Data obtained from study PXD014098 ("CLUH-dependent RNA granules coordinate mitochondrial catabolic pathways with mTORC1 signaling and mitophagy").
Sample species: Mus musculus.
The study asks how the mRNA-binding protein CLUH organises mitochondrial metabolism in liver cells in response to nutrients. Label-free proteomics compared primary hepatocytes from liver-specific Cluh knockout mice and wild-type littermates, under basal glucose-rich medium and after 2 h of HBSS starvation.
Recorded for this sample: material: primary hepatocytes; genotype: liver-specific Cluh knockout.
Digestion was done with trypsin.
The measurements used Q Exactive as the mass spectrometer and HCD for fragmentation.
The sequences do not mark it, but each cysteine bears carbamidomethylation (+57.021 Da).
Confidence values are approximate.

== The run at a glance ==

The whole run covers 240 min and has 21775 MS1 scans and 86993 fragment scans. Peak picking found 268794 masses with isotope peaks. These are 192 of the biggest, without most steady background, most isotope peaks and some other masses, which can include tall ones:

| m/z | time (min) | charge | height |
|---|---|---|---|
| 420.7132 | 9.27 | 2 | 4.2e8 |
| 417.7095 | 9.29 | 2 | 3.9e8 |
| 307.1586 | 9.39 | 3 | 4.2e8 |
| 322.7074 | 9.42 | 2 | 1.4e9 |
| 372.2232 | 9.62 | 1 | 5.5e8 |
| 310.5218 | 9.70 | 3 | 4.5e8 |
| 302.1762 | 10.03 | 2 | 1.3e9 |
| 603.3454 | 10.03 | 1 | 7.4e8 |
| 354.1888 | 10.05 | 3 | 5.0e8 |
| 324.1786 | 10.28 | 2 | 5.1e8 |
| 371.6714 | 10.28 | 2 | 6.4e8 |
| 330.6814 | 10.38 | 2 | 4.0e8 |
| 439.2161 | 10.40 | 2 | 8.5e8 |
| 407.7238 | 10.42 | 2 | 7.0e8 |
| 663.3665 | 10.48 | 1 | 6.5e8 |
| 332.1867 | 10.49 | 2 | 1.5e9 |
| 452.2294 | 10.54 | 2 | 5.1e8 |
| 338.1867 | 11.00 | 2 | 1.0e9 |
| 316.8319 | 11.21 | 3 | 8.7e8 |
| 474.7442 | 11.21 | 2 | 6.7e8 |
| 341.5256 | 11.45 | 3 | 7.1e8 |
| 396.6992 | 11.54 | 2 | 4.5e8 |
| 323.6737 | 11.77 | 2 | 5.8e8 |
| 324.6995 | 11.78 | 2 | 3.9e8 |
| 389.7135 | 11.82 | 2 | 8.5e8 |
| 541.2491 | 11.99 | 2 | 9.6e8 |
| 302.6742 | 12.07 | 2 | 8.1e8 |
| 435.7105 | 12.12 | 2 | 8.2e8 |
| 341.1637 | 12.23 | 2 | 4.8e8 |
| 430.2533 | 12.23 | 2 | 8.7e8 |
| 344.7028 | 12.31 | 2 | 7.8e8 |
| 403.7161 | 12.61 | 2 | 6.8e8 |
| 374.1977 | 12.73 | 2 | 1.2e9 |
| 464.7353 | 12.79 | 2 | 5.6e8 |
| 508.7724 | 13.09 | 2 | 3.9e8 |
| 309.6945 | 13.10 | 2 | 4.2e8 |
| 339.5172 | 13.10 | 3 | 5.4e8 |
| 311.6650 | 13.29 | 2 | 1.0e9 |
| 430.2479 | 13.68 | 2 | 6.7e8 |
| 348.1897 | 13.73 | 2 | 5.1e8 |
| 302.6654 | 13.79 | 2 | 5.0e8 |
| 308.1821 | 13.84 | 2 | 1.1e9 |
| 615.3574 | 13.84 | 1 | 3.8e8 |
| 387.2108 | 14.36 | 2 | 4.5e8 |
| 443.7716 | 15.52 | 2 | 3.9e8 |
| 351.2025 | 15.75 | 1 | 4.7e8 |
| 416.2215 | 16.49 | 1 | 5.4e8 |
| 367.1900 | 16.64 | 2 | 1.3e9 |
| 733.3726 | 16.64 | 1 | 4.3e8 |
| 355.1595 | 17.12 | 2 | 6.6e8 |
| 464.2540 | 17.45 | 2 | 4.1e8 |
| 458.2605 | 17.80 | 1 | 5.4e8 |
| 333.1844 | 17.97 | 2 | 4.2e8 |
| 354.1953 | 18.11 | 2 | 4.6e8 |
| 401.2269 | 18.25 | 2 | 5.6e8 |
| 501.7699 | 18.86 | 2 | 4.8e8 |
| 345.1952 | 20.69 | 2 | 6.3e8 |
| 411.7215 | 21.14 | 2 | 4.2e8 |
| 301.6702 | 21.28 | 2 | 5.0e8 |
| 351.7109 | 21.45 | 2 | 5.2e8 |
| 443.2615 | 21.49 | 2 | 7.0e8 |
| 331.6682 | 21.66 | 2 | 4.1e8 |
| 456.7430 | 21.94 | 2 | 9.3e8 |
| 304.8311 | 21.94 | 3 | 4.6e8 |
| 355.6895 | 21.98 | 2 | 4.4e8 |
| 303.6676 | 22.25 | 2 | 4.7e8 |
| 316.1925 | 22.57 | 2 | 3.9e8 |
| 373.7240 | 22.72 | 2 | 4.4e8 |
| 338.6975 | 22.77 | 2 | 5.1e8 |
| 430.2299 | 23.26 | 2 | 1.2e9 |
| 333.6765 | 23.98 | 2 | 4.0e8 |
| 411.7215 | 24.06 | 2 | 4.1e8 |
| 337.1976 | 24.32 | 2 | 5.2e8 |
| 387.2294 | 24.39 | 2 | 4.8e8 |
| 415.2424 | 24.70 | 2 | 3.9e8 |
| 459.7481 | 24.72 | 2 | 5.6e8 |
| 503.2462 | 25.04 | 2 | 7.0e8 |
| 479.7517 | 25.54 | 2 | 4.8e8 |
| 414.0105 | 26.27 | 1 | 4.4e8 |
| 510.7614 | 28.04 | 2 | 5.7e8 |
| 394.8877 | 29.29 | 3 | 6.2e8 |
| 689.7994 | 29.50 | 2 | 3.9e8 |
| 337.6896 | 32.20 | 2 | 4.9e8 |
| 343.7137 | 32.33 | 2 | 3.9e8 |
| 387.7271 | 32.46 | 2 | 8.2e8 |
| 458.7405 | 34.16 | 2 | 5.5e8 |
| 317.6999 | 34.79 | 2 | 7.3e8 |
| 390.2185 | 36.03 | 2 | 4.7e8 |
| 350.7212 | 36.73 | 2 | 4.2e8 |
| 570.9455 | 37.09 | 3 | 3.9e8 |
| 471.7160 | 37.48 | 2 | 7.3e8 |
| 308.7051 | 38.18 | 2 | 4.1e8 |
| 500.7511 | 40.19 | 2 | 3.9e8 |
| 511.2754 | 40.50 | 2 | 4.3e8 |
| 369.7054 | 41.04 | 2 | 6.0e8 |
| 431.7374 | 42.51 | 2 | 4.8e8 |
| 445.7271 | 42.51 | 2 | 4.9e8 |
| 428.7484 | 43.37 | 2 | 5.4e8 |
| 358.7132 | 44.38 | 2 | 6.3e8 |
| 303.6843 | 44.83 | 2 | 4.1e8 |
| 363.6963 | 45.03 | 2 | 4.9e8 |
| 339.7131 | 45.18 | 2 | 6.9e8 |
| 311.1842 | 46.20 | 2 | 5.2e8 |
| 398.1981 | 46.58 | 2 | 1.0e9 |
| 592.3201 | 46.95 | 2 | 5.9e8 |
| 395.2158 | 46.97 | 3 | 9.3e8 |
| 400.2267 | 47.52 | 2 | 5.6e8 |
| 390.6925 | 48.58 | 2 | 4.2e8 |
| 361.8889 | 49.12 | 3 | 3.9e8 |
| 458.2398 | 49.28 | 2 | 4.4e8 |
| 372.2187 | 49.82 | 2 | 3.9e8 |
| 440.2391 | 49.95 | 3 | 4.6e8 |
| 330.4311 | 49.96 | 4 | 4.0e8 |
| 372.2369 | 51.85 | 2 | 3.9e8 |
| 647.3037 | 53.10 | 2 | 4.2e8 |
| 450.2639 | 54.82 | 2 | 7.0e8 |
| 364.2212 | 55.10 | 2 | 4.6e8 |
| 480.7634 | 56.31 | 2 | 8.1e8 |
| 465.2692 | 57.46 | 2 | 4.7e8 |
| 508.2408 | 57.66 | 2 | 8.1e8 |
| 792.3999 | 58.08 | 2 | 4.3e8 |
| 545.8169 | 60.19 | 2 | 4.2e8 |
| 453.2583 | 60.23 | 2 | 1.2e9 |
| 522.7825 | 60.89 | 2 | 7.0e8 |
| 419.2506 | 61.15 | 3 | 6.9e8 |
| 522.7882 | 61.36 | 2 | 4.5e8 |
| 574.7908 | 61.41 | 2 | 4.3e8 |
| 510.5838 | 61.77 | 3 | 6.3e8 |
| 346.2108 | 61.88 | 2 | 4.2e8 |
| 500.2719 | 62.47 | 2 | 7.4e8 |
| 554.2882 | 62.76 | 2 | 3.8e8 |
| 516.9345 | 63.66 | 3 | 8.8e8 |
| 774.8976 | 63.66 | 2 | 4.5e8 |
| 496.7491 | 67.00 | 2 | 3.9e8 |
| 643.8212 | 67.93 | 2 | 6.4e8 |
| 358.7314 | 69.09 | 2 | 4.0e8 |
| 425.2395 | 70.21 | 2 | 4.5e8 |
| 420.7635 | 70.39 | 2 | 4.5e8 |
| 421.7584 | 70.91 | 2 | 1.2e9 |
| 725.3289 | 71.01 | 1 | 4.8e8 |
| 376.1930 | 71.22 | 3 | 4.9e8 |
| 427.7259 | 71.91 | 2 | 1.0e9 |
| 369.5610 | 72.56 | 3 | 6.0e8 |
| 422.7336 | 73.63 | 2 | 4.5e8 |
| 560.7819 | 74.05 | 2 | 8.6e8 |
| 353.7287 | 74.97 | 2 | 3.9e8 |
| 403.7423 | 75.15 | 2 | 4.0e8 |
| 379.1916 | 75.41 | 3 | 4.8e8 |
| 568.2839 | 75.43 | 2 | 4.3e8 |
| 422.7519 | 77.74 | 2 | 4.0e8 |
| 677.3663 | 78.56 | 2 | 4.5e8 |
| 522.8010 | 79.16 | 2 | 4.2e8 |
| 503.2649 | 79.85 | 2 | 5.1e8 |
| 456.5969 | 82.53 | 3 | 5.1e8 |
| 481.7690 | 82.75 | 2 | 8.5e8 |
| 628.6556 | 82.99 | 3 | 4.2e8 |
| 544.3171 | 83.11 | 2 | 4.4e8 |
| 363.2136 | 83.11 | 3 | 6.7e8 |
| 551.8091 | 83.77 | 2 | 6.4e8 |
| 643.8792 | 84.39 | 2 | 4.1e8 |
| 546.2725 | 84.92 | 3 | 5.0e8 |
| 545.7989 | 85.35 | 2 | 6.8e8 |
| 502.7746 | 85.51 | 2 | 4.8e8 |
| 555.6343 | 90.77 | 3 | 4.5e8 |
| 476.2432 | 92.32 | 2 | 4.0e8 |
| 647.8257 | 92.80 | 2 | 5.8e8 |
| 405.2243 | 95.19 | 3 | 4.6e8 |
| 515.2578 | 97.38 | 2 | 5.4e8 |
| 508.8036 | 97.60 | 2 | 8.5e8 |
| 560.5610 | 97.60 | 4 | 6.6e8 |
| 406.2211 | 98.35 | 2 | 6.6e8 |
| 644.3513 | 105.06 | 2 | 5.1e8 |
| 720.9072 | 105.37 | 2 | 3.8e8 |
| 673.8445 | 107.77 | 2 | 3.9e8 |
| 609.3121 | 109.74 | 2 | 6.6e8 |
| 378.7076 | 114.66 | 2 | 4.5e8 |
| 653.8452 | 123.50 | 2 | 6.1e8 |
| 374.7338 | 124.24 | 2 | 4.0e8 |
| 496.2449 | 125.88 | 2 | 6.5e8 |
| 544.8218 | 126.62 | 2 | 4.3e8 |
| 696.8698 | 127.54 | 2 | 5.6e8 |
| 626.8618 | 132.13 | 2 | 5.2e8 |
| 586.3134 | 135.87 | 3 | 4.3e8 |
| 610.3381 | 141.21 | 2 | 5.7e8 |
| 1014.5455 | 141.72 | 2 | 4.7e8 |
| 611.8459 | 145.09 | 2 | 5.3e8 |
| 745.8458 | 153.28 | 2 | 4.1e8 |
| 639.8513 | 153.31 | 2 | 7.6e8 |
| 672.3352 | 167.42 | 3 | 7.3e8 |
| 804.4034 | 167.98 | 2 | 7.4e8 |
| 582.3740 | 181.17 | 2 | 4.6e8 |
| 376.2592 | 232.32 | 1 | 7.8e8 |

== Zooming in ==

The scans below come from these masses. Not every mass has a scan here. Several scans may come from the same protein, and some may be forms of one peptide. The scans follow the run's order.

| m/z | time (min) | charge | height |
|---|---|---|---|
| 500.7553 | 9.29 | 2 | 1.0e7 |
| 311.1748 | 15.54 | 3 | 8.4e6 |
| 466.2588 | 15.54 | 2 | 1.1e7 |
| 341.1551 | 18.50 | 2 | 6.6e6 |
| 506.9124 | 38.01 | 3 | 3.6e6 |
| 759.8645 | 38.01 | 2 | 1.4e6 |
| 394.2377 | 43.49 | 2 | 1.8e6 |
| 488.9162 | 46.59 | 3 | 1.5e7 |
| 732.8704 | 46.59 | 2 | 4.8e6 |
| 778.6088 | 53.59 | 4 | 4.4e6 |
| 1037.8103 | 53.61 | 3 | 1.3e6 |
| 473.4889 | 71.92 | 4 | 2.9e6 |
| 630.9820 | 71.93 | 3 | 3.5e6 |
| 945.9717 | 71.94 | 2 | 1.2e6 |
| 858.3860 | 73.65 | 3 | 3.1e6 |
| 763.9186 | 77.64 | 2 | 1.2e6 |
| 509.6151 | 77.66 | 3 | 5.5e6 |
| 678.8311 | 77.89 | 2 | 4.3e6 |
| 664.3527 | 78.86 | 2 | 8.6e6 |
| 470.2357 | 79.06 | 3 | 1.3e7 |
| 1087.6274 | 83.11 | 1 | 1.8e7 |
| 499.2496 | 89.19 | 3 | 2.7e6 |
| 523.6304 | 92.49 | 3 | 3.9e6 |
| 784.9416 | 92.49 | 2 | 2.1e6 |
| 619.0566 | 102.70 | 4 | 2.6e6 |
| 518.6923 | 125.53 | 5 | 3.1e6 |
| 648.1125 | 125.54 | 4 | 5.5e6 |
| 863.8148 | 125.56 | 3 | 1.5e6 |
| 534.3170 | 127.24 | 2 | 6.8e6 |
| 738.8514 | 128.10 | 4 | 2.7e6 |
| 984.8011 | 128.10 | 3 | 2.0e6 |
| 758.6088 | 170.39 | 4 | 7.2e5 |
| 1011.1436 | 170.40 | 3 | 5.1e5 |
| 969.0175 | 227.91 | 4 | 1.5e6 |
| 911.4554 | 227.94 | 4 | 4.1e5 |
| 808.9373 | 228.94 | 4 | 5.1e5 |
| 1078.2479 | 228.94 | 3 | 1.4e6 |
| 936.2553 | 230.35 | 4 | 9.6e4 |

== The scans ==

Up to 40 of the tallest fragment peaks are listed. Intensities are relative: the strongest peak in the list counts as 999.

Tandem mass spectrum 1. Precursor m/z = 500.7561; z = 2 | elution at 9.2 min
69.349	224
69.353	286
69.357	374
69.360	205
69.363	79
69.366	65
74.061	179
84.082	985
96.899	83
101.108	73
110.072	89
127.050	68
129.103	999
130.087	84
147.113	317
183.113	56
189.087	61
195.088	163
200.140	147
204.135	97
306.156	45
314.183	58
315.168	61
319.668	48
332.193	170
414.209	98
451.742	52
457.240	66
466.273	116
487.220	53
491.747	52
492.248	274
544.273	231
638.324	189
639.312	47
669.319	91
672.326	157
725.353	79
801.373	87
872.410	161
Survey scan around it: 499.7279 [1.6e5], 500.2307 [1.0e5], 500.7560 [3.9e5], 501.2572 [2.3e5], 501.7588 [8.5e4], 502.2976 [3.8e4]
Suggested sequence: no peptide assigned

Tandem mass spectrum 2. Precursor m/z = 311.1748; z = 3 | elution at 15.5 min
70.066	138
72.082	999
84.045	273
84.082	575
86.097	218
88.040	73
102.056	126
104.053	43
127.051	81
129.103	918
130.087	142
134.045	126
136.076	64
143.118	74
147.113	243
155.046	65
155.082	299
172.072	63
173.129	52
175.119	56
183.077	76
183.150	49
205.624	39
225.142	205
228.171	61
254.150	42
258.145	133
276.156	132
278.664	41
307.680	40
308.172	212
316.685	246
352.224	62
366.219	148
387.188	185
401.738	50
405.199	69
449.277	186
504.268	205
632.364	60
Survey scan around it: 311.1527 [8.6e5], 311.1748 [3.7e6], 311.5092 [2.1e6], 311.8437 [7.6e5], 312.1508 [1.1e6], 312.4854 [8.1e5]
Suggested sequence: EAVKVEEK (near certain)
Source protein: Protein 4.1 (Epb41, P48193)
Explained peaks:
70.066	138	unassigned
72.082	999	imm(V)
84.045	273	imm(E-H2O)
84.082	575	imm(K-NH3)
86.097	218	unassigned
88.040	73	unassigned
102.056	126	a1
104.053	43	unassigned
127.051	81	unassigned
129.103	918	y1-H2O
130.087	142	y1-NH3
134.045	126	unassigned
136.076	64	unassigned
143.118	74	unassigned
147.113	243	y1
155.046	65	unassigned
155.082	299	unassigned
172.072	63	unassigned
173.129	52	unassigned
175.119	56	unassigned
183.077	76	b2-H2O
183.150	49	unassigned
205.624	39	b4-H2O^2
225.142	205	unassigned
228.171	61	int VK
254.150	42	unassigned
258.145	133	y2-H2O
276.156	132	y2
278.664	41	unassigned
307.680	40	y5-H2O^2
308.172	212	y5-NH3^2
316.685	246	y5^2
352.224	62	unassigned
366.219	148	y6^2
387.188	185	y3-H2O
401.738	50	y7^2
405.199	69	y3
449.277	186	unassigned
504.268	205	y4
632.364	60	y5

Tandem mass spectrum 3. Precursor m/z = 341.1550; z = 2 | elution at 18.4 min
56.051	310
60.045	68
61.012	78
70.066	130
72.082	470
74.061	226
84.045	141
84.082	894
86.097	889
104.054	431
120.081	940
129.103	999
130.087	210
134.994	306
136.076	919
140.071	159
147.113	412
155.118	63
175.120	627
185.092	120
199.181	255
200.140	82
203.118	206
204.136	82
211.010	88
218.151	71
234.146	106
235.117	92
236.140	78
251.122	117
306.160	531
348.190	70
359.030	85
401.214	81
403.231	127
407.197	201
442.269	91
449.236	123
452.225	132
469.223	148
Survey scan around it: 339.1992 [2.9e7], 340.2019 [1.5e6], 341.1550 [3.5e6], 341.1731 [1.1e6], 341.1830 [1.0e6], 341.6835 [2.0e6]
Suggested sequence: unidentified

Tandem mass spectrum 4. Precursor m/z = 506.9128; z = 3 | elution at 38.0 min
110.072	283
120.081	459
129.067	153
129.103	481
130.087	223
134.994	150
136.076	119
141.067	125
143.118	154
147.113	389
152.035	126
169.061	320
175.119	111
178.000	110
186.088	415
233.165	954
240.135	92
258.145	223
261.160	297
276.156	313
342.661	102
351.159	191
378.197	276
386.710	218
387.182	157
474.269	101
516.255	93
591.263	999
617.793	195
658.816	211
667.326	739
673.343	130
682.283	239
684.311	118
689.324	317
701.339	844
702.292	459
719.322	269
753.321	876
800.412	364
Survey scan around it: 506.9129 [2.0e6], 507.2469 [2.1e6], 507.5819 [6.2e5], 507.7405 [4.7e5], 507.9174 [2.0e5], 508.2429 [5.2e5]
Suggested sequence: GQVRMEVQGEEEK (near certain)
Source protein: Peroxisomal membrane protein PEX14 (Pex14, Q9R0A0)
Explained peaks:
110.072	283	unassigned
120.081	459	unassigned
129.067	153	unassigned
129.103	481	y1-H2O
130.087	223	y1-NH3
134.994	150	unassigned
136.076	119	unassigned
141.067	125	unassigned
143.118	154	unassigned
147.113	389	y1
152.035	126	unassigned
169.061	320	b2-NH3
175.119	111	unassigned
178.000	110	unassigned
186.088	415	b2
233.165	954	unassigned
240.135	92	unassigned
258.145	223	y2-H2O
261.160	297	unassigned
276.156	313	y2
342.661	102	b6-NH3^2
351.159	191	y6-H2O^2
378.197	276	unassigned
386.710	218	unassigned
387.182	157	unassigned
474.269	101	unassigned
516.255	93	unassigned
591.263	999	y5
617.793	195	y10^2
658.816	211	y11-NH3^2
667.326	739	y11^2
673.343	130	a6
682.283	239	unassigned
684.311	118	b6-NH3
689.324	317	unassigned
701.339	844	b6
702.292	459	y6-NH3
719.322	269	y6
753.321	876	unassigned
800.412	364	b7

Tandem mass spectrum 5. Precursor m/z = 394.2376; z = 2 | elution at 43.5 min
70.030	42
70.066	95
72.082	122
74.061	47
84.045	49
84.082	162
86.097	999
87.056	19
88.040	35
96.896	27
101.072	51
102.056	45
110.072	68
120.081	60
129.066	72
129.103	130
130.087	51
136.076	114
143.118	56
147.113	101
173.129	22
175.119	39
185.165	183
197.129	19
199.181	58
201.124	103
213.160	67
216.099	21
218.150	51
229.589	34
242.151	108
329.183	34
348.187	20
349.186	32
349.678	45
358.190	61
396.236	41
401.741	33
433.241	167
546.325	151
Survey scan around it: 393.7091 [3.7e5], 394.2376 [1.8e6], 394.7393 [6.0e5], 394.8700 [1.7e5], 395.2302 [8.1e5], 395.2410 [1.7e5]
Suggested sequence: AGLLSQAK (near certain)
Source protein: Exosome complex component MTR3 (Exosc6, Q8BTW3)
Explained peaks:
70.030	42	unassigned
70.066	95	unassigned
72.082	122	unassigned
74.061	47	unassigned
84.045	49	imm(Q-NH3)
84.082	162	imm(K-NH3)
86.097	999	imm(L/I)
87.056	19	unassigned
88.040	35	unassigned
96.896	27	unassigned
101.072	51	a2
102.056	45	unassigned
110.072	68	unassigned
120.081	60	unassigned
129.066	72	b2
129.103	130	y1-H2O
130.087	51	y1-NH3
136.076	114	unassigned
143.118	56	unassigned
147.113	101	y1
173.129	22	unassigned
175.119	39	unassigned
185.165	183	unassigned
197.129	19	unassigned
199.181	58	unassigned
201.124	103	y2-NH3
213.160	67	unassigned
216.099	21	int SQ
218.150	51	y2
229.589	34	unassigned
242.151	108	b3
329.183	34	y3-NH3
348.187	20	unassigned
349.186	32	unassigned
349.678	45	unassigned
358.190	61	unassigned
396.236	41	unassigned
401.741	33	unassigned
433.241	167	y4
546.325	151	y5

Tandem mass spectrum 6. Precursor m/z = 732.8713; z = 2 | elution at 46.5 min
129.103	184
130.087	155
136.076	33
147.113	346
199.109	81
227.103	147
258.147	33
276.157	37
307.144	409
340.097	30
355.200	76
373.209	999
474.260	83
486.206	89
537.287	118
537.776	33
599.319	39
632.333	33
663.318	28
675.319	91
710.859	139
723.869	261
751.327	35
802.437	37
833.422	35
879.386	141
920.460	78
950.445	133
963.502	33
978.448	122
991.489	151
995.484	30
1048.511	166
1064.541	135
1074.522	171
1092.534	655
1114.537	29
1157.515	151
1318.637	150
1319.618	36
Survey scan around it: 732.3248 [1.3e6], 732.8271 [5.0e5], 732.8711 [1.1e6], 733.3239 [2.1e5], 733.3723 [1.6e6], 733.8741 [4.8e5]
Suggested sequence: LYDRDVASATPEK (near certain)
Source protein: Polymerase delta-interacting protein 2 (Poldip2, Q91VA6)
Explained peaks:
129.103	184	y1-H2O
130.087	155	y1-NH3
136.076	33	imm(Y)
147.113	346	y1
199.109	81	int TP
227.103	147	int PE
258.147	33	y2-H2O
276.157	37	y2
307.144	409	unassigned
340.097	30	unassigned
355.200	76	y3-H2O
373.209	999	y3
474.260	83	y4
486.206	89	unassigned
537.287	118	y10^2
537.776	33	b10-H2O^2
599.319	39	unassigned
632.333	33	y6
663.318	28	b5
675.319	91	unassigned
710.859	139	unassigned
723.869	261	prec-H2O^2
751.327	35	unassigned
802.437	37	y8
833.422	35	b7
879.386	141	unassigned
920.460	78	b8
950.445	133	unassigned
963.502	33	a9
978.448	122	unassigned
991.489	151	b9
995.484	30	unassigned
1048.511	166	unassigned
1064.541	135	a10
1074.522	171	b10-H2O
1092.534	655	b10
1114.537	29	unassigned
1157.515	151	unassigned
1318.637	150	b12
1319.618	36	unassigned

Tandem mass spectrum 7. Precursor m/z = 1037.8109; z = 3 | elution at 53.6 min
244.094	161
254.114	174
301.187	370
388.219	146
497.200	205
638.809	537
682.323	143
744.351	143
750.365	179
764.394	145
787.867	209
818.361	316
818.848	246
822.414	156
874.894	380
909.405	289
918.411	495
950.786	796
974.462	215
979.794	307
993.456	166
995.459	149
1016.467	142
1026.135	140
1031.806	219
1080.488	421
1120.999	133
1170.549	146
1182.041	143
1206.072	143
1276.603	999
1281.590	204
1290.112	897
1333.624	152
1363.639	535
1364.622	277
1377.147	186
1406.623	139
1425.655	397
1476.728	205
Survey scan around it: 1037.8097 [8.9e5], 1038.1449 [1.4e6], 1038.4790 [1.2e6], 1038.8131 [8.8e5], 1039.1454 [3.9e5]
Suggested sequence: SSSPSSPAAVNHHSSSDISPVSNESTSSSPGK (near certain)
Source protein: Peroxisomal membrane protein PEX14 (Pex14, Q9R0A0)
Explained peaks:
244.094	161	b3-H2O
254.114	174	unassigned
301.187	370	y3
388.219	146	y4
497.200	205	unassigned
638.809	537	y13^2
682.323	143	y14^2
744.351	143	unassigned
750.365	179	y8
764.394	145	unassigned
787.867	209	y16-NH3^2
818.361	316	b17^2
818.848	246	unassigned
822.414	156	unassigned
874.894	380	b18^2
909.405	289	b19-H2O^2
918.411	495	b19^2
950.786	796	y29^3
974.462	215	unassigned
979.794	307	y30^3
993.456	166	y10
995.459	149	y20^2
1016.467	142	b21^2
1026.135	140	unassigned
1031.806	219	prec-H2O^3
1080.488	421	y11
1120.999	133	y22^2
1170.549	146	y23^2
1182.041	143	unassigned
1206.072	143	y24^2
1276.603	999	y13
1281.590	204	y26-NH3^2
1290.112	897	y26^2
1333.624	152	y27^2
1363.639	535	y14
1364.622	277	unassigned
1377.147	186	y28^2
1406.623	139	unassigned
1425.655	397	y29^2
1476.728	205	y15

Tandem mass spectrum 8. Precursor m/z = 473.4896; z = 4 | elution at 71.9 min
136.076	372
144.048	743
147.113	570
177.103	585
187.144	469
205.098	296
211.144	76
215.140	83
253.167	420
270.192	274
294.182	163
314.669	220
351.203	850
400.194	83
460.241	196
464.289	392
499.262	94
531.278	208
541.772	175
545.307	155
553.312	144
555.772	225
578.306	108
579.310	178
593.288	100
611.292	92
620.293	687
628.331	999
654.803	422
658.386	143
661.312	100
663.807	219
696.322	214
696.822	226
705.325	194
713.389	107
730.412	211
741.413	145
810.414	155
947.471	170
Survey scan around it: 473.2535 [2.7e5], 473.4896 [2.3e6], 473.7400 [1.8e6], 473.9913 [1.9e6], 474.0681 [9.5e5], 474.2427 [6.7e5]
Suggested sequence: IRPGEQEHYESTIGFK (near certain)
Source protein: Protein 4.1 (Epb41, P48193)
Explained peaks:
136.076	372	imm(Y)
144.048	743	unassigned
147.113	570	y1
177.103	585	int GF-CO
187.144	469	int TI-CO
205.098	296	int GF
211.144	76	unassigned
215.140	83	int TI
253.167	420	b2-NH3
270.192	274	b2
294.182	163	y2
314.669	220	unassigned
351.203	850	y3
400.194	83	unassigned
460.241	196	unassigned
464.289	392	y4
499.262	94	unassigned
531.278	208	unassigned
541.772	175	unassigned
545.307	155	unassigned
553.312	144	b5
555.772	225	b9^2
578.306	108	unassigned
579.310	178	unassigned
593.288	100	y15^3
611.292	92	b10-H2O^2
620.293	687	b10^2
628.331	999	unassigned
654.803	422	b11-H2O^2
658.386	143	unassigned
661.312	100	y11-NH3^2
663.807	219	b11^2
696.322	214	unassigned
696.822	226	unassigned
705.325	194	b12-H2O^2
713.389	107	unassigned
730.412	211	unassigned
741.413	145	unassigned
810.414	155	b7
947.471	170	b8

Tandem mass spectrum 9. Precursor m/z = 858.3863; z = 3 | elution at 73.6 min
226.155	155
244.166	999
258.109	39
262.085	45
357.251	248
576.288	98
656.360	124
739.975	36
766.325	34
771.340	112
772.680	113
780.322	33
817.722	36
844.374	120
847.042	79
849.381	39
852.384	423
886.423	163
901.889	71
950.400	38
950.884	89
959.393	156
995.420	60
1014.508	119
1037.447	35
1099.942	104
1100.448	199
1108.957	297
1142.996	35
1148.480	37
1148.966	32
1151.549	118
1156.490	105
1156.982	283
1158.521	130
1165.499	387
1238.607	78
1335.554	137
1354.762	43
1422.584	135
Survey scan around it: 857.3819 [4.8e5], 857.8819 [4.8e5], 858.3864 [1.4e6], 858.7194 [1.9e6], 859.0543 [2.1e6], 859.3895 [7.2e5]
Suggested sequence: not identified

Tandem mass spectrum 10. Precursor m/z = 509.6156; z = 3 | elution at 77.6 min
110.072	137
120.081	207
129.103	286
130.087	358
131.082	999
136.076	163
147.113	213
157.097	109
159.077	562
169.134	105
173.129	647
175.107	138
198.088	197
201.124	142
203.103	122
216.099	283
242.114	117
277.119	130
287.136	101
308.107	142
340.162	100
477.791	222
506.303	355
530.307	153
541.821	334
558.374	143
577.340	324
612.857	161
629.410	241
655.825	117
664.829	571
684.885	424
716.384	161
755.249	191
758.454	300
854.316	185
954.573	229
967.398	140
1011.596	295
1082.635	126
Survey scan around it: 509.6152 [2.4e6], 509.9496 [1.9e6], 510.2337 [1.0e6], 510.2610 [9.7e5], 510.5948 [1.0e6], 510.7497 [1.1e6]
Suggested sequence: SAGSAAAGPVEAAIRAK (near certain)
Source protein: BolA-like protein 1 (Bola1, Q9D8S9)
Explained peaks:
110.072	137	unassigned
120.081	207	unassigned
129.103	286	y1-H2O
130.087	358	y1-NH3
131.082	999	a2
136.076	163	unassigned
147.113	213	y1
157.097	109	unassigned
159.077	562	b2
169.134	105	unassigned
173.129	647	unassigned
175.107	138	unassigned
198.088	197	b3-H2O
201.124	142	y2-NH3
203.103	122	unassigned
216.099	283	b3
242.114	117	unassigned
277.119	130	unassigned
287.136	101	int AGSA
308.107	142	unassigned
340.162	100	unassigned
477.791	222	y9^2
506.303	355	y10^2
530.307	153	unassigned
541.821	334	y11^2
558.374	143	y5
577.340	324	y12^2
612.857	161	y13^2
629.410	241	y6
655.825	117	unassigned
664.829	571	unassigned
684.885	424	y15^2
716.384	161	unassigned
755.249	191	unassigned
758.454	300	y7
854.316	185	unassigned
954.573	229	y9
967.398	140	unassigned
1011.596	295	y10
1082.635	126	y11

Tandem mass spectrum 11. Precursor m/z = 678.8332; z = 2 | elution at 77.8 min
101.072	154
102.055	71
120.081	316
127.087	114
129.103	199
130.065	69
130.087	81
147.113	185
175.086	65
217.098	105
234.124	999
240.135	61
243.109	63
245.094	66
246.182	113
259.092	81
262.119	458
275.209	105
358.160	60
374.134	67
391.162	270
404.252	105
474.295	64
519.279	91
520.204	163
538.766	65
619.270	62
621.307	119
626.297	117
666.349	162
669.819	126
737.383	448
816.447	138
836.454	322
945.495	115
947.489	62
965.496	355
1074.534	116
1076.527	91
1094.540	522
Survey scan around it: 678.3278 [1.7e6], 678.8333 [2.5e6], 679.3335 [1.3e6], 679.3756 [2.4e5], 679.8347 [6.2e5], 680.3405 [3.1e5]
Suggested sequence: GPQEEGEGVLDVK (very likely)
Source protein: Peroxisomal membrane protein PEX14 (Pex14, Q9R0A0)
Explained peaks:
101.072	154	imm(Q)
102.055	71	imm(E)
120.081	316	unassigned
127.087	114	a2
129.103	199	y1-H2O
130.065	69	unassigned
130.087	81	y1-NH3
147.113	185	y1
175.086	65	unassigned
217.098	105	unassigned
234.124	999	unassigned
240.135	61	unassigned
243.109	63	unassigned
245.094	66	unassigned
246.182	113	y2
259.092	81	unassigned
262.119	458	unassigned
275.209	105	unassigned
358.160	60	unassigned
374.134	67	unassigned
391.162	270	unassigned
404.252	105	unassigned
474.295	64	y4
519.279	91	unassigned
520.204	163	unassigned
538.766	65	unassigned
619.270	62	unassigned
621.307	119	unassigned
626.297	117	unassigned
666.349	162	unassigned
669.819	126	unassigned
737.383	448	unassigned
816.447	138	y8
836.454	322	unassigned
945.495	115	y9
947.489	62	unassigned
965.496	355	unassigned
1074.534	116	y10
1076.527	91	unassigned
1094.540	522	unassigned

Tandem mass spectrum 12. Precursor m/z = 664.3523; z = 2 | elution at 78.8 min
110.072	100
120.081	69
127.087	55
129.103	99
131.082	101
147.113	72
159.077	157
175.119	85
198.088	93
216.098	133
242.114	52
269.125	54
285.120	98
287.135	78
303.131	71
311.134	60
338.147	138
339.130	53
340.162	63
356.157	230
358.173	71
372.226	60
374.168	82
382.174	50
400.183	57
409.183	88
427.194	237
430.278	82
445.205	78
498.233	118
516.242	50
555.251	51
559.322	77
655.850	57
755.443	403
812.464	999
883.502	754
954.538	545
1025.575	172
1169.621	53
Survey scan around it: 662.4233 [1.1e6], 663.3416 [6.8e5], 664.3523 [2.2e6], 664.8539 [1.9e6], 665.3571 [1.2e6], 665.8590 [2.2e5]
Compared with scan 10, the neutral mass is about 199.13 Da lighter. Recurring here: scan 10's b2 and b3. Shifted by that mass: scan 10's y6 to 430.278 (y4 here), y7 to 559.322 (y5 here), y9 to 755.443 (y7 here), y10 to 812.464 (y8 here), y11 to 883.502 (y9 here).
Suggested sequence: SAGSAAAGPVEAAIR (near certain)
Source protein: BolA-like protein 1 (Bola1, Q9D8S9)
Explained peaks:
110.072	100	unassigned
120.081	69	unassigned
127.087	55	unassigned
129.103	99	unassigned
131.082	101	a2
147.113	72	unassigned
159.077	157	b2
175.119	85	y1
198.088	93	b3-H2O
216.098	133	b3
242.114	52	unassigned
269.125	54	unassigned
285.120	98	b4-H2O
287.135	78	int AGSA
303.131	71	b4
311.134	60	unassigned
338.147	138	unassigned
339.130	53	unassigned
340.162	63	unassigned
356.157	230	b5-H2O
358.173	71	unassigned
372.226	60	unassigned
374.168	82	b5
382.174	50	unassigned
400.183	57	unassigned
409.183	88	unassigned
427.194	237	b6-H2O
430.278	82	y4
445.205	78	b6
498.233	118	b7-H2O
516.242	50	b7
555.251	51	b8-H2O
559.322	77	y5
655.850	57	unassigned
755.443	403	y7
812.464	999	y8
883.502	754	y9
954.538	545	y10
1025.575	172	y11
1169.621	53	y13

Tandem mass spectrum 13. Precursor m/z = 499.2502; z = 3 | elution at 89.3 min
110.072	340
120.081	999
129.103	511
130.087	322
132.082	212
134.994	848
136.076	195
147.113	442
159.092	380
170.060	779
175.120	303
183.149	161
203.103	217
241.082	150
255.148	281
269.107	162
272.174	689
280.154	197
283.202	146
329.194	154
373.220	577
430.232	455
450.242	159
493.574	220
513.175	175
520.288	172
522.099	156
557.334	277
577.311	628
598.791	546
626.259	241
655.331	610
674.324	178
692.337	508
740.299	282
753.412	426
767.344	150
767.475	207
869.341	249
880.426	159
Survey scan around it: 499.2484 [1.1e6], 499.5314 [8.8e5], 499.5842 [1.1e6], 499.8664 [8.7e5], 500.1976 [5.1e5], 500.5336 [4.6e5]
Suggested sequence: WIARNFYDGPEK (very likely)
Source protein: NADH dehydrogenase [ubiquinone] 1 beta subcomplex subunit 5, mitochondrial (Ndufb5, Q9CQH3)
Explained peaks:
110.072	340	unassigned
120.081	999	imm(F)
129.103	511	y1-H2O
130.087	322	y1-NH3
132.082	212	unassigned
134.994	848	unassigned
136.076	195	imm(Y)
147.113	442	y1
159.092	380	imm(W)
170.060	779	unassigned
175.120	303	unassigned
183.149	161	unassigned
203.103	217	unassigned
241.082	150	unassigned
255.148	281	b4-H2O^2
269.107	162	unassigned
272.174	689	a2
280.154	197	unassigned
283.202	146	unassigned
329.194	154	unassigned
373.220	577	unassigned
430.232	455	y4
450.242	159	unassigned
493.574	220	prec-NH3^3
513.175	175	unassigned
520.288	172	unassigned
522.099	156	unassigned
557.334	277	unassigned
577.311	628	unassigned
598.791	546	y10^2
626.259	241	unassigned
655.331	610	y11^2
674.324	178	unassigned
692.337	508	unassigned
740.299	282	unassigned
753.412	426	unassigned
767.344	150	unassigned
767.475	207	unassigned
869.341	249	unassigned
880.426	159	unassigned

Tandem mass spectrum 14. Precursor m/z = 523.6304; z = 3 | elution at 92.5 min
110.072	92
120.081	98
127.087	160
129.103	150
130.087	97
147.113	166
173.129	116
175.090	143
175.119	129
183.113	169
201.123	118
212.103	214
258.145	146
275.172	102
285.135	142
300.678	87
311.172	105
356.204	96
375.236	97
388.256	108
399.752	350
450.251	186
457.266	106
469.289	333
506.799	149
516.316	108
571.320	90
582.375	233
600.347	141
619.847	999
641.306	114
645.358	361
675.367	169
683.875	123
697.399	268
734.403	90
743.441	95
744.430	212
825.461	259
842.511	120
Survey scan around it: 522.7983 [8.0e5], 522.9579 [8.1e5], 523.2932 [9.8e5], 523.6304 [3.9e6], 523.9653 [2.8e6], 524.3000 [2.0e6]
Suggested sequence: ARQLLDQVEQIQK (near certain)
Source protein: Transmembrane emp24 domain-containing protein 4 (Tmed4, Q8R1V4)
Explained peaks:
110.072	92	unassigned
120.081	98	unassigned
127.087	160	unassigned
129.103	150	y1-H2O
130.087	97	y1-NH3
147.113	166	y1
173.129	116	unassigned
175.090	143	unassigned
175.119	129	unassigned
183.113	169	unassigned
201.123	118	unassigned
212.103	214	unassigned
258.145	146	y2-NH3
275.172	102	y2
285.135	142	unassigned
300.678	87	unassigned
311.172	105	unassigned
356.204	96	b3
375.236	97	unassigned
388.256	108	y3
399.752	350	unassigned
450.251	186	unassigned
457.266	106	unassigned
469.289	333	b4
506.799	149	unassigned
516.316	108	y4
571.320	90	unassigned
582.375	233	b5
600.347	141	unassigned
619.847	999	unassigned
641.306	114	unassigned
645.358	361	y5
675.367	169	unassigned
683.875	123	unassigned
697.399	268	b6
734.403	90	unassigned
743.441	95	unassigned
744.430	212	y6
825.461	259	b7
842.511	120	unassigned

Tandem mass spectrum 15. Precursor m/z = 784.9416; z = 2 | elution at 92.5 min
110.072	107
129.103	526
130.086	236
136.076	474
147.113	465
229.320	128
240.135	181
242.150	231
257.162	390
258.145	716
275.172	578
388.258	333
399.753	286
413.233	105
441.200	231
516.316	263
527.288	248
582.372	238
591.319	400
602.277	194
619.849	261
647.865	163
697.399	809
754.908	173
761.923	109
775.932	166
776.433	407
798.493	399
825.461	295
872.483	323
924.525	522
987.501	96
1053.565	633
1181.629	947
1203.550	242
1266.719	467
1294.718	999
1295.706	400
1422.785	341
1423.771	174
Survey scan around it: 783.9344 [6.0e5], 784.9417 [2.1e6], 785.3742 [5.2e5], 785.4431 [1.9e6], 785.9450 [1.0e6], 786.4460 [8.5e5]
The same neutral mass as scan 14, in a different charge state and at about the same time. The peaks in common include that scan's b5, b6, b7, y1, y2, y3 and y4.
Suggested sequence: ARQLLDQVEQIQK (near certain)
Source protein: Transmembrane emp24 domain-containing protein 4 (Tmed4, Q8R1V4)
Explained peaks:
110.072	107	unassigned
129.103	526	y1-H2O
130.086	236	y1-NH3
136.076	474	unassigned
147.113	465	y1
229.320	128	unassigned
240.135	181	unassigned
242.150	231	int QL
257.162	390	y2-H2O
258.145	716	y2-NH3
275.172	578	y2
388.258	333	y3
399.753	286	unassigned
413.233	105	b7^2
441.200	231	unassigned
516.316	263	y4
527.288	248	b9^2
582.372	238	b5
591.319	400	b10^2
602.277	194	unassigned
619.849	261	unassigned
647.865	163	b11^2
697.399	809	b6
754.908	173	unassigned
761.923	109	unassigned
775.932	166	prec-H2O^2
776.433	407	prec-NH3^2
798.493	399	unassigned
825.461	295	b7
872.483	323	y7
924.525	522	b8
987.501	96	y8
1053.565	633	b9
1181.629	947	b10
1203.550	242	unassigned
1266.719	467	a11
1294.718	999	b11
1295.706	400	unassigned
1422.785	341	b12
1423.771	174	unassigned

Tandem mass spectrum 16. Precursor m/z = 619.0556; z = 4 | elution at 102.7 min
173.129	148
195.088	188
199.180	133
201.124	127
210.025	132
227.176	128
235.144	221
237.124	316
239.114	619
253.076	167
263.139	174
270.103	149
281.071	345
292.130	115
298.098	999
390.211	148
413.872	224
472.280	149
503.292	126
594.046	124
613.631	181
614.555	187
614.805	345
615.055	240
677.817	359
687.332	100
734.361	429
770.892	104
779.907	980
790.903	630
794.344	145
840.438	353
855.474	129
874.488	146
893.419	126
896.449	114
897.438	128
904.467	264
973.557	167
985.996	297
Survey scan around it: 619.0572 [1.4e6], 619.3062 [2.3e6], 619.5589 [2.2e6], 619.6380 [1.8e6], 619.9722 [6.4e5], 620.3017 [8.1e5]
Suggested sequence: THTYYQVLIDARDCPHISQR (near certain)
Source protein: Polymerase delta-interacting protein 2 (Poldip2, Q91VA6)
Explained peaks:
173.129	148	int IS-CO
195.088	188	unassigned
199.180	133	int LI-CO
201.124	127	int IS
210.025	132	unassigned
227.176	128	int LI
235.144	221	unassigned
237.124	316	unassigned
239.114	619	b2
253.076	167	unassigned
263.139	174	unassigned
270.103	149	unassigned
281.071	345	unassigned
292.130	115	int YQ
298.098	999	unassigned
390.211	148	y3
413.872	224	y10^3
472.280	149	unassigned
503.292	126	y4
594.046	124	unassigned
613.631	181	unassigned
614.555	187	prec-H2O^4
614.805	345	prec-NH3^4
615.055	240	prec-NH3^4 iso1
677.817	359	y11^2
687.332	100	unassigned
734.361	429	y12^2
770.892	104	unassigned
779.907	980	unassigned
790.903	630	y13^2
794.344	145	b6
840.438	353	y14^2
855.474	129	unassigned
874.488	146	unassigned
893.419	126	b7
896.449	114	unassigned
897.438	128	y7
904.467	264	y15^2
973.557	167	unassigned
985.996	297	y16^2

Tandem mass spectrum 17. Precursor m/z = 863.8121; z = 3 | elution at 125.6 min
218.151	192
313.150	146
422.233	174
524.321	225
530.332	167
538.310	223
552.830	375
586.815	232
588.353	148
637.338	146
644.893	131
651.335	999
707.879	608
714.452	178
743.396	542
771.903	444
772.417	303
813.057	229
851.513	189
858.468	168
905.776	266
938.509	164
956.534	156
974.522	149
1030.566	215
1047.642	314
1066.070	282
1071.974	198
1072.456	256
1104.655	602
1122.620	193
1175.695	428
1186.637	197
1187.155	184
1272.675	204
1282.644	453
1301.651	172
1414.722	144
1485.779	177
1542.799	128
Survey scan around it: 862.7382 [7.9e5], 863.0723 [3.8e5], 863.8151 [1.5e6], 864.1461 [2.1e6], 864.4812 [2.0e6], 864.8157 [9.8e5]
Suggested sequence: HRLVHEALSEELAGPVHALAIQAK (near certain)
Source protein: BolA-like protein 1 (Bola1, Q9D8S9)
Explained peaks:
218.151	192	y2
313.150	146	unassigned
422.233	174	b7^2
524.321	225	y10^2
530.332	167	y5
538.310	223	unassigned
552.830	375	y11^2
586.815	232	b10^2
588.353	148	y12^2
637.338	146	unassigned
644.893	131	y13^2
651.335	999	b11^2
707.879	608	b12^2
714.452	178	y7
743.396	542	b13^2
771.903	444	b14^2
772.417	303	b6
813.057	229	unassigned
851.513	189	y8
858.468	168	unassigned
905.776	266	unassigned
938.509	164	b17^2
956.534	156	b8
974.522	149	unassigned
1030.566	215	b19^2
1047.642	314	y10
1066.070	282	b20^2
1071.974	198	unassigned
1072.456	256	unassigned
1104.655	602	y11
1122.620	193	b21^2
1175.695	428	y12
1186.637	197	b22^2
1187.155	184	unassigned
1272.675	204	unassigned
1282.644	453	unassigned
1301.651	172	b11
1414.722	144	unassigned
1485.779	177	b13
1542.799	128	b14

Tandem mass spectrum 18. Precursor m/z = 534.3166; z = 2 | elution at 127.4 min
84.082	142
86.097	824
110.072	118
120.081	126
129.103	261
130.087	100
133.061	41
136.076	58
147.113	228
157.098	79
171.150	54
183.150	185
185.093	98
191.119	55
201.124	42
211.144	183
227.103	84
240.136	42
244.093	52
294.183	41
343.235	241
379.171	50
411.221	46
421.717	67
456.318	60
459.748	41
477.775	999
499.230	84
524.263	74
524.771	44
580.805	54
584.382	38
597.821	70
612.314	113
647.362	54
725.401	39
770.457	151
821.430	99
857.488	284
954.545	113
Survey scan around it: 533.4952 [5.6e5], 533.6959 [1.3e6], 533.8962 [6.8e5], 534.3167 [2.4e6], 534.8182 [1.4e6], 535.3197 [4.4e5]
Suggested sequence: IPSWQIPVK (near certain)
Source protein: Peroxisomal membrane protein PEX14 (Pex14, Q9R0A0)
Explained peaks:
84.082	142	imm(K-NH3)
86.097	824	imm(L/I)
110.072	118	unassigned
120.081	126	unassigned
129.103	261	y1-H2O
130.087	100	y1-NH3
133.061	41	unassigned
136.076	58	unassigned
147.113	228	y1
157.098	79	int PS-CO
171.150	54	unassigned
183.150	185	a2
185.093	98	int PS
191.119	55	unassigned
201.124	42	unassigned
211.144	183	b2
227.103	84	unassigned
240.136	42	unassigned
244.093	52	unassigned
294.183	41	unassigned
343.235	241	y3
379.171	50	unassigned
411.221	46	unassigned
421.717	67	unassigned
456.318	60	y4
459.748	41	unassigned
477.775	999	y8^2
499.230	84	int PSWQ
524.263	74	unassigned
524.771	44	unassigned
580.805	54	unassigned
584.382	38	y5
597.821	70	unassigned
612.314	113	b5
647.362	54	unassigned
725.401	39	b6
770.457	151	y6
821.430	99	unassigned
857.488	284	y7
954.545	113	y8

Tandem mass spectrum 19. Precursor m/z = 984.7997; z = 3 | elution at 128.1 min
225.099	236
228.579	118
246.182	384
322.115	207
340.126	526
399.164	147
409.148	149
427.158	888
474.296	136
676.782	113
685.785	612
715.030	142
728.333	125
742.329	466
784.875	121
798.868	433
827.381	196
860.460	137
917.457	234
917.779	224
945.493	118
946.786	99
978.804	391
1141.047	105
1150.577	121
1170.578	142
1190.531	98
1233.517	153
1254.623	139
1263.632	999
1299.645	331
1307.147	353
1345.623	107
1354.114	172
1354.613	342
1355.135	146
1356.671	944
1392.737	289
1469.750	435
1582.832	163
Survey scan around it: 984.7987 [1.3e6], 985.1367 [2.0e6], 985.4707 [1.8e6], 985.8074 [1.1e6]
Against scan 11, the neutral mass is about 1595.73 Da heavier. Shared peaks include that scan's y2, y4 and y9.
Suggested sequence: DSHSPEGSTATYHLLGPQEEGEGVLDVK (very likely)
Source protein: Peroxisomal membrane protein PEX14 (Pex14, Q9R0A0)
Explained peaks:
225.099	236	int SH
228.579	118	unassigned
246.182	384	y2
322.115	207	b3-H2O
340.126	526	b3
399.164	147	b8^2
409.148	149	b4-H2O
427.158	888	b4
474.296	136	y4
676.782	113	b13-H2O^2
685.785	612	b13^2
715.030	142	unassigned
728.333	125	unassigned
742.329	466	b14^2
784.875	121	unassigned
798.868	433	b15^2
827.381	196	b16^2
860.460	137	y16^2
917.457	234	unassigned
917.779	224	unassigned
945.493	118	y9
946.786	99	unassigned
978.804	391	prec-H2O^3
1141.047	105	unassigned
1150.577	121	y22^2
1170.578	142	unassigned
1190.531	98	b23^2
1233.517	153	b12
1254.623	139	y24-H2O^2
1263.632	999	y24^2
1299.645	331	y12
1307.147	353	y25^2
1345.623	107	unassigned
1354.114	172	b26^2
1354.613	342	b26^2 iso1
1355.135	146	unassigned
1356.671	944	y13
1392.737	289	unassigned
1469.750	435	y14
1582.832	163	y15

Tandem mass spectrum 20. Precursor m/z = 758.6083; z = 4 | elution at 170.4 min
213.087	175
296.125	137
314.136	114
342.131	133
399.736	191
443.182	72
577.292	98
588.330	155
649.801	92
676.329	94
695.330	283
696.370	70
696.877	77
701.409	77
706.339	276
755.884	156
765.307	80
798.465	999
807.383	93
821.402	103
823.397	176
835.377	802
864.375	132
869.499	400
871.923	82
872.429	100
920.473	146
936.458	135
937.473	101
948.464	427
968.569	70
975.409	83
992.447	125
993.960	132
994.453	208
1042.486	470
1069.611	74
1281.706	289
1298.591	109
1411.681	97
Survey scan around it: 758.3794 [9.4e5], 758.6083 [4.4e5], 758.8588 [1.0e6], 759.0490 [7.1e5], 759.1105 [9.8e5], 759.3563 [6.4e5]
Suggested sequence: RCFIEEIPDETMVIGNYRTQMWDK (very likely)
Source protein: Transmembrane emp24 domain-containing protein 4 (Tmed4, Q8R1V4)
Explained peaks:
213.087	175	int PD
296.125	137	unassigned
314.136	114	unassigned
342.131	133	int PDE
399.736	191	unassigned
443.182	72	int PDET
577.292	98	b4
588.330	155	unassigned
649.801	92	y10^2
676.329	94	unassigned
695.330	283	y17^3
696.370	70	unassigned
696.877	77	unassigned
701.409	77	unassigned
706.339	276	b5
755.884	156	y12^2
765.307	80	unassigned
798.465	999	unassigned
807.383	93	a6
821.402	103	y13^2
823.397	176	unassigned
835.377	802	b6
864.375	132	unassigned
869.499	400	unassigned
871.923	82	y14^2
872.429	100	y14^2 iso1
920.473	146	a7
936.458	135	y15^2
937.473	101	unassigned
948.464	427	b7
968.569	70	unassigned
975.409	83	unassigned
992.447	125	unassigned
993.960	132	y16^2
994.453	208	y16^2 iso1
1042.486	470	y17^2
1069.611	74	unassigned
1281.706	289	unassigned
1298.591	109	y10
1411.681	97	y11

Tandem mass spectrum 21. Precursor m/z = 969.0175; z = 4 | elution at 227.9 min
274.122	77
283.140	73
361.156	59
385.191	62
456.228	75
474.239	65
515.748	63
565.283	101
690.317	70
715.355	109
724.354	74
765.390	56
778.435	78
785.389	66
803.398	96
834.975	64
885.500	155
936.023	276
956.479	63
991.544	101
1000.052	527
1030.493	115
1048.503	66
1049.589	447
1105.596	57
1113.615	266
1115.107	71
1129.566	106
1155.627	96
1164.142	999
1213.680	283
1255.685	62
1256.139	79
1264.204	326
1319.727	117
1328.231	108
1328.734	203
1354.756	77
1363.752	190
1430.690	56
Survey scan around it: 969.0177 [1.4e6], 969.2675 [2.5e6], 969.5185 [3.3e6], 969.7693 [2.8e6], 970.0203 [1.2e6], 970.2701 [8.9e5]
Suggested sequence: MAASLSELSGTVAQTVTQVQTTLASVQELLRQQQQK (near certain)
Source protein: Peroxisomal membrane protein PEX14 (Pex14, Q9R0A0)
Explained peaks:
274.122	77	b3
283.140	73	unassigned
361.156	59	b4
385.191	62	unassigned
456.228	75	b5-H2O
474.239	65	b5
515.748	63	unassigned
565.283	101	unassigned
690.317	70	b7
715.355	109	unassigned
724.354	74	unassigned
765.390	56	unassigned
778.435	78	y13^2
785.389	66	b8-H2O
803.398	96	b8
834.975	64	y14^2
885.500	155	y15^2
936.023	276	y16^2
956.479	63	unassigned
991.544	101	y17-NH3^2
1000.052	527	y17^2
1030.493	115	b11-H2O
1048.503	66	b11
1049.589	447	y18^2
1105.596	57	unassigned
1113.615	266	y19^2
1115.107	71	unassigned
1129.566	106	b12-H2O
1155.627	96	y20-NH3^2
1164.142	999	y20^2
1213.680	283	y21^2
1255.685	62	y22-NH3^2
1256.139	79	unassigned
1264.204	326	y22^2
1319.727	117	y23-NH3^2
1328.231	108	y23^2
1328.734	203	y23^2 iso1
1354.756	77	y24-H2O^2
1363.752	190	y24^2
1430.690	56	b15-NH3

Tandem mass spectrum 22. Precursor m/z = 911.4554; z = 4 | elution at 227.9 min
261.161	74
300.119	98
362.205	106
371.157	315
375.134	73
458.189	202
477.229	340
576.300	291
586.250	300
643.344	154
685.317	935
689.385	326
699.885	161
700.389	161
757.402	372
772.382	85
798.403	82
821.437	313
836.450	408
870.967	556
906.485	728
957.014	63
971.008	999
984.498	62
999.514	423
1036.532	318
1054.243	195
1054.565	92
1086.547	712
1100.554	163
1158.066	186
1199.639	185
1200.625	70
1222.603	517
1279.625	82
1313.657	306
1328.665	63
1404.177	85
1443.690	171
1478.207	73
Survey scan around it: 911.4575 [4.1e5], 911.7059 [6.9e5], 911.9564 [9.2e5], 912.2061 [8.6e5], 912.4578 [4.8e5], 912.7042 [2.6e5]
Suggested sequence: NMRWDRLSILLDQVAEMQDELSYFLVDSAGK (near certain)
Source protein: Phosphatidylinositol-3-phosphatase SAC1 (Sacm1l, Q9EP69)
Explained peaks:
261.161	74	int FL
300.119	98	unassigned
362.205	106	y4
371.157	315	unassigned
375.134	73	int MQD
458.189	202	unassigned
477.229	340	y5
576.300	291	y6
586.250	300	unassigned
643.344	154	b10^2
685.317	935	unassigned
689.385	326	y7
699.885	161	b11^2
700.389	161	b11^2 iso1
757.402	372	b12^2
772.382	85	b19^3
798.403	82	unassigned
821.437	313	b13^2
836.450	408	y8
870.967	556	b14^2
906.485	728	b15^2
957.014	63	unassigned
971.008	999	b16^2
984.498	62	unassigned
999.514	423	y9
1036.532	318	b17^2
1054.243	195	unassigned
1054.565	92	unassigned
1086.547	712	y10
1100.554	163	b18^2
1158.066	186	b19^2
1199.639	185	y11
1200.625	70	unassigned
1222.603	517	b20^2
1279.625	82	unassigned
1313.657	306	b22-H2O^2
1328.665	63	y12
1404.177	85	b23^2
1443.690	171	y13
1478.207	73	unassigned

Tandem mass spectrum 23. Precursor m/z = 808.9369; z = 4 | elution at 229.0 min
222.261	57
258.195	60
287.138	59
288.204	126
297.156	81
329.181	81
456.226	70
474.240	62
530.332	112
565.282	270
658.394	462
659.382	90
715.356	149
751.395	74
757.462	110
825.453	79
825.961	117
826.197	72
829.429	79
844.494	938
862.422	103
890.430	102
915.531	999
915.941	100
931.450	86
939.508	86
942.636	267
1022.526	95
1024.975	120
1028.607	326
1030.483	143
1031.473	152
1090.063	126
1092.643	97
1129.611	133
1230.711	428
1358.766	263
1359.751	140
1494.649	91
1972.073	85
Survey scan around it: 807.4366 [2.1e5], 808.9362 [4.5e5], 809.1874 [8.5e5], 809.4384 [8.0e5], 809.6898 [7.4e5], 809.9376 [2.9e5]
Suggested sequence: MAASLSELSGTVAQTVTQVQTTLASVQELLR (very likely)
Source protein: Peroxisomal membrane protein PEX14 (Pex14, Q9R0A0)
Explained peaks:
222.261	57	unassigned
258.195	60	unassigned
287.138	59	unassigned
288.204	126	y2
297.156	81	unassigned
329.181	81	int QTV
456.226	70	b5-H2O
474.240	62	b5
530.332	112	y4
565.282	270	unassigned
658.394	462	y5
659.382	90	unassigned
715.356	149	unassigned
751.395	74	unassigned
757.462	110	y6
825.453	79	unassigned
825.961	117	unassigned
826.197	72	unassigned
829.429	79	unassigned
844.494	938	y7
862.422	103	unassigned
890.430	102	b9
915.531	999	y8
915.941	100	unassigned
931.450	86	unassigned
939.508	86	unassigned
942.636	267	unassigned
1022.526	95	unassigned
1024.975	120	unassigned
1028.607	326	y9
1030.483	143	b11-H2O
1031.473	152	unassigned
1090.063	126	unassigned
1092.643	97	unassigned
1129.611	133	unassigned
1230.711	428	y11
1358.766	263	y12
1359.751	140	unassigned
1494.649	91	unassigned
1972.073	85	unassigned

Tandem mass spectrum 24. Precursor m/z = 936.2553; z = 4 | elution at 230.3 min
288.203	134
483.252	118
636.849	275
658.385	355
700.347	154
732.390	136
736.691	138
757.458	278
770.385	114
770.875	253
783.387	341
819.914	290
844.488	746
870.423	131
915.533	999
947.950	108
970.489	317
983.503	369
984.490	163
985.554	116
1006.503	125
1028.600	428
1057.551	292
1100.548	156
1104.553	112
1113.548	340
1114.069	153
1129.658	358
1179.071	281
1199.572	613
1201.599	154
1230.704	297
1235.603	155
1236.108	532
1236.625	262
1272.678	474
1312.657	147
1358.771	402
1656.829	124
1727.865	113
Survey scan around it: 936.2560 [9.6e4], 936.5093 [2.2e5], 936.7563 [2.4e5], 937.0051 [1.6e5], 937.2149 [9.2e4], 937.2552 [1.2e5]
Against scan 23, the neutral mass is about 509.27 Da heavier. The peaks in common include that scan's y2, y5, y6, y7, y8, y9, y11 and y12. Shifted by that mass: scan 23's b5 to 983.503 (b9 here).
Suggested sequence: (-17.03)-QLERMAASLSELSGTVAQTVTQVQTTLASVQELLR (very likely)
Source protein: Peroxisomal membrane protein PEX14 (Pex14, Q9R0A0)
Explained peaks:
288.203	134	y2
483.252	118	b9-H2O^2
636.849	275	unassigned
658.385	355	y5
700.347	154	b13^2
732.390	136	unassigned
736.691	138	unassigned
757.458	278	y6
770.385	114	b15-H2O^2
770.875	253	b15-NH3^2
783.387	341	b7
819.914	290	b16-H2O^2
844.488	746	y7
870.423	131	b8
915.533	999	y8
947.950	108	unassigned
970.489	317	unassigned
983.503	369	b9
984.490	163	unassigned
985.554	116	unassigned
1006.503	125	unassigned
1028.600	428	y9
1057.551	292	unassigned
1100.548	156	unassigned
1104.553	112	unassigned
1113.548	340	unassigned
1114.069	153	unassigned
1129.658	358	y10
1179.071	281	unassigned
1199.572	613	b11
1201.599	154	unassigned
1230.704	297	y11
1235.603	155	unassigned
1236.108	532	unassigned
1236.625	262	unassigned
1272.678	474	unassigned
1312.657	147	b12
1358.771	402	y12
1656.829	124	b16
1727.865	113	b17

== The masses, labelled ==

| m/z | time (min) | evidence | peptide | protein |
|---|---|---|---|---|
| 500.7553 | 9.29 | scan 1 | unassigned | - |
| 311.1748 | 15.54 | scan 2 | EAVKVEEK | Epb41 |
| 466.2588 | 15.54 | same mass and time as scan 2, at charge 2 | EAVKVEEK | Epb41 |
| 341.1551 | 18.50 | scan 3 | unassigned | - |
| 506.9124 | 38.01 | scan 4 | GQVRMEVQGEEEK | Pex14 |
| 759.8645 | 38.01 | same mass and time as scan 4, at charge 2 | GQVRMEVQGEEEK | Pex14 |
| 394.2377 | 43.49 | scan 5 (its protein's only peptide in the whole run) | AGLLSQAK | Exosc6 (rests on one peptide) |
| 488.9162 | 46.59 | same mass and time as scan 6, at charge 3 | LYDRDVASATPEK | Poldip2 |
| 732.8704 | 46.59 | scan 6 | LYDRDVASATPEK | Poldip2 |
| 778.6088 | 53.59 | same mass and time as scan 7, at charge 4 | SSSPSSPAAVNHHSSSDISPVSNESTSSSPGK | Pex14 |
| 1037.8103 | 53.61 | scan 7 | SSSPSSPAAVNHHSSSDISPVSNESTSSSPGK | Pex14 |
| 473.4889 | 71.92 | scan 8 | IRPGEQEHYESTIGFK | Epb41 |
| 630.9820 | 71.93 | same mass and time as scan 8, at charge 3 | IRPGEQEHYESTIGFK | Epb41 |
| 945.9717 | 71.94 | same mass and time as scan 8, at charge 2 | IRPGEQEHYESTIGFK | Epb41 |
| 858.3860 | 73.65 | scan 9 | unassigned | - |
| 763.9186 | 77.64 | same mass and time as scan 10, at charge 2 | SAGSAAAGPVEAAIRAK | Bola1 |
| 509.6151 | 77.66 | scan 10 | SAGSAAAGPVEAAIRAK | Bola1 |
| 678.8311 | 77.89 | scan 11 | GPQEEGEGVLDVK | Pex14 |
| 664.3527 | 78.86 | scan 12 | SAGSAAAGPVEAAIR | Bola1 |
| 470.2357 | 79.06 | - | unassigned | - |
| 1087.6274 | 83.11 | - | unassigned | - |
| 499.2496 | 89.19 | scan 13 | WIARNFYDGPEK | Ndufb5 |
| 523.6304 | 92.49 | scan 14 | ARQLLDQVEQIQK | Tmed4 |
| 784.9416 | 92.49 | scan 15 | ARQLLDQVEQIQK | Tmed4 |
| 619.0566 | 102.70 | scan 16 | THTYYQVLIDARDCPHISQR | Poldip2 |
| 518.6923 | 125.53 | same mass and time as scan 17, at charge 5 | HRLVHEALSEELAGPVHALAIQAK | Bola1 |
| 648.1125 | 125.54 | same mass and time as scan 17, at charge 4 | HRLVHEALSEELAGPVHALAIQAK | Bola1 |
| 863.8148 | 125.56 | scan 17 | HRLVHEALSEELAGPVHALAIQAK | Bola1 |
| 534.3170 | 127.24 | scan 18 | IPSWQIPVK | Pex14 |
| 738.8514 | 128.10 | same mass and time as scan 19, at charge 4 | DSHSPEGSTATYHLLGPQEEGEGVLDVK | Pex14 |
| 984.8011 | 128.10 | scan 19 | DSHSPEGSTATYHLLGPQEEGEGVLDVK | Pex14 |
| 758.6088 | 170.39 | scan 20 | RCFIEEIPDETMVIGNYRTQMWDK | Tmed4 |
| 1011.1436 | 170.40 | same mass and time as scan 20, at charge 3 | RCFIEEIPDETMVIGNYRTQMWDK | Tmed4 |
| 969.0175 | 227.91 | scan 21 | MAASLSELSGTVAQTVTQVQTTLASVQELLRQQQQK | Pex14 |
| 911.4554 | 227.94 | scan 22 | NMRWDRLSILLDQVAEMQDELSYFLVDSAGK | Sacm1l |
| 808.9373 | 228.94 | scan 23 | MAASLSELSGTVAQTVTQVQTTLASVQELLR | Pex14 |
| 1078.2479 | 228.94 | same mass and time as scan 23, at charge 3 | MAASLSELSGTVAQTVTQVQTTLASVQELLR | Pex14 |
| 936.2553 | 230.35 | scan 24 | (-17.03)-QLERMAASLSELSGTVAQTVTQVQTTLASVQELLR | Pex14 |

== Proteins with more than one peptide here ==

- Scans 2 and 8: 2 peptides of Protein 4.1 (Epb41, P48193). These scans cover residues 452-467 and 584-591 of its 858 residues.
- Scans 4, 7, 11, 18, 19, 21, 23 and 24: 8 peptides of Peroxisomal membrane protein PEX14 (Pex14, Q9R0A0). These scans cover residues 144-183 and 238-319 of its 376 residues.
- Scans 6 and 16: 2 peptides of Polymerase delta-interacting protein 2 (Poldip2, Q91VA6). These scans cover residues 102-114 and 130-149 of its 368 residues.
- Scans 10, 12 and 17: 3 peptides of BolA-like protein 1 (Bola1, Q9D8S9). These scans cover residues 23-39 and 86-109 of its 137 residues.
- Scans 14, 15 and 20: 2 peptides of Transmembrane emp24 domain-containing protein 4 (Tmed4, Q8R1V4). These scans cover residues 40-63 and 160-172 of its 227 residues.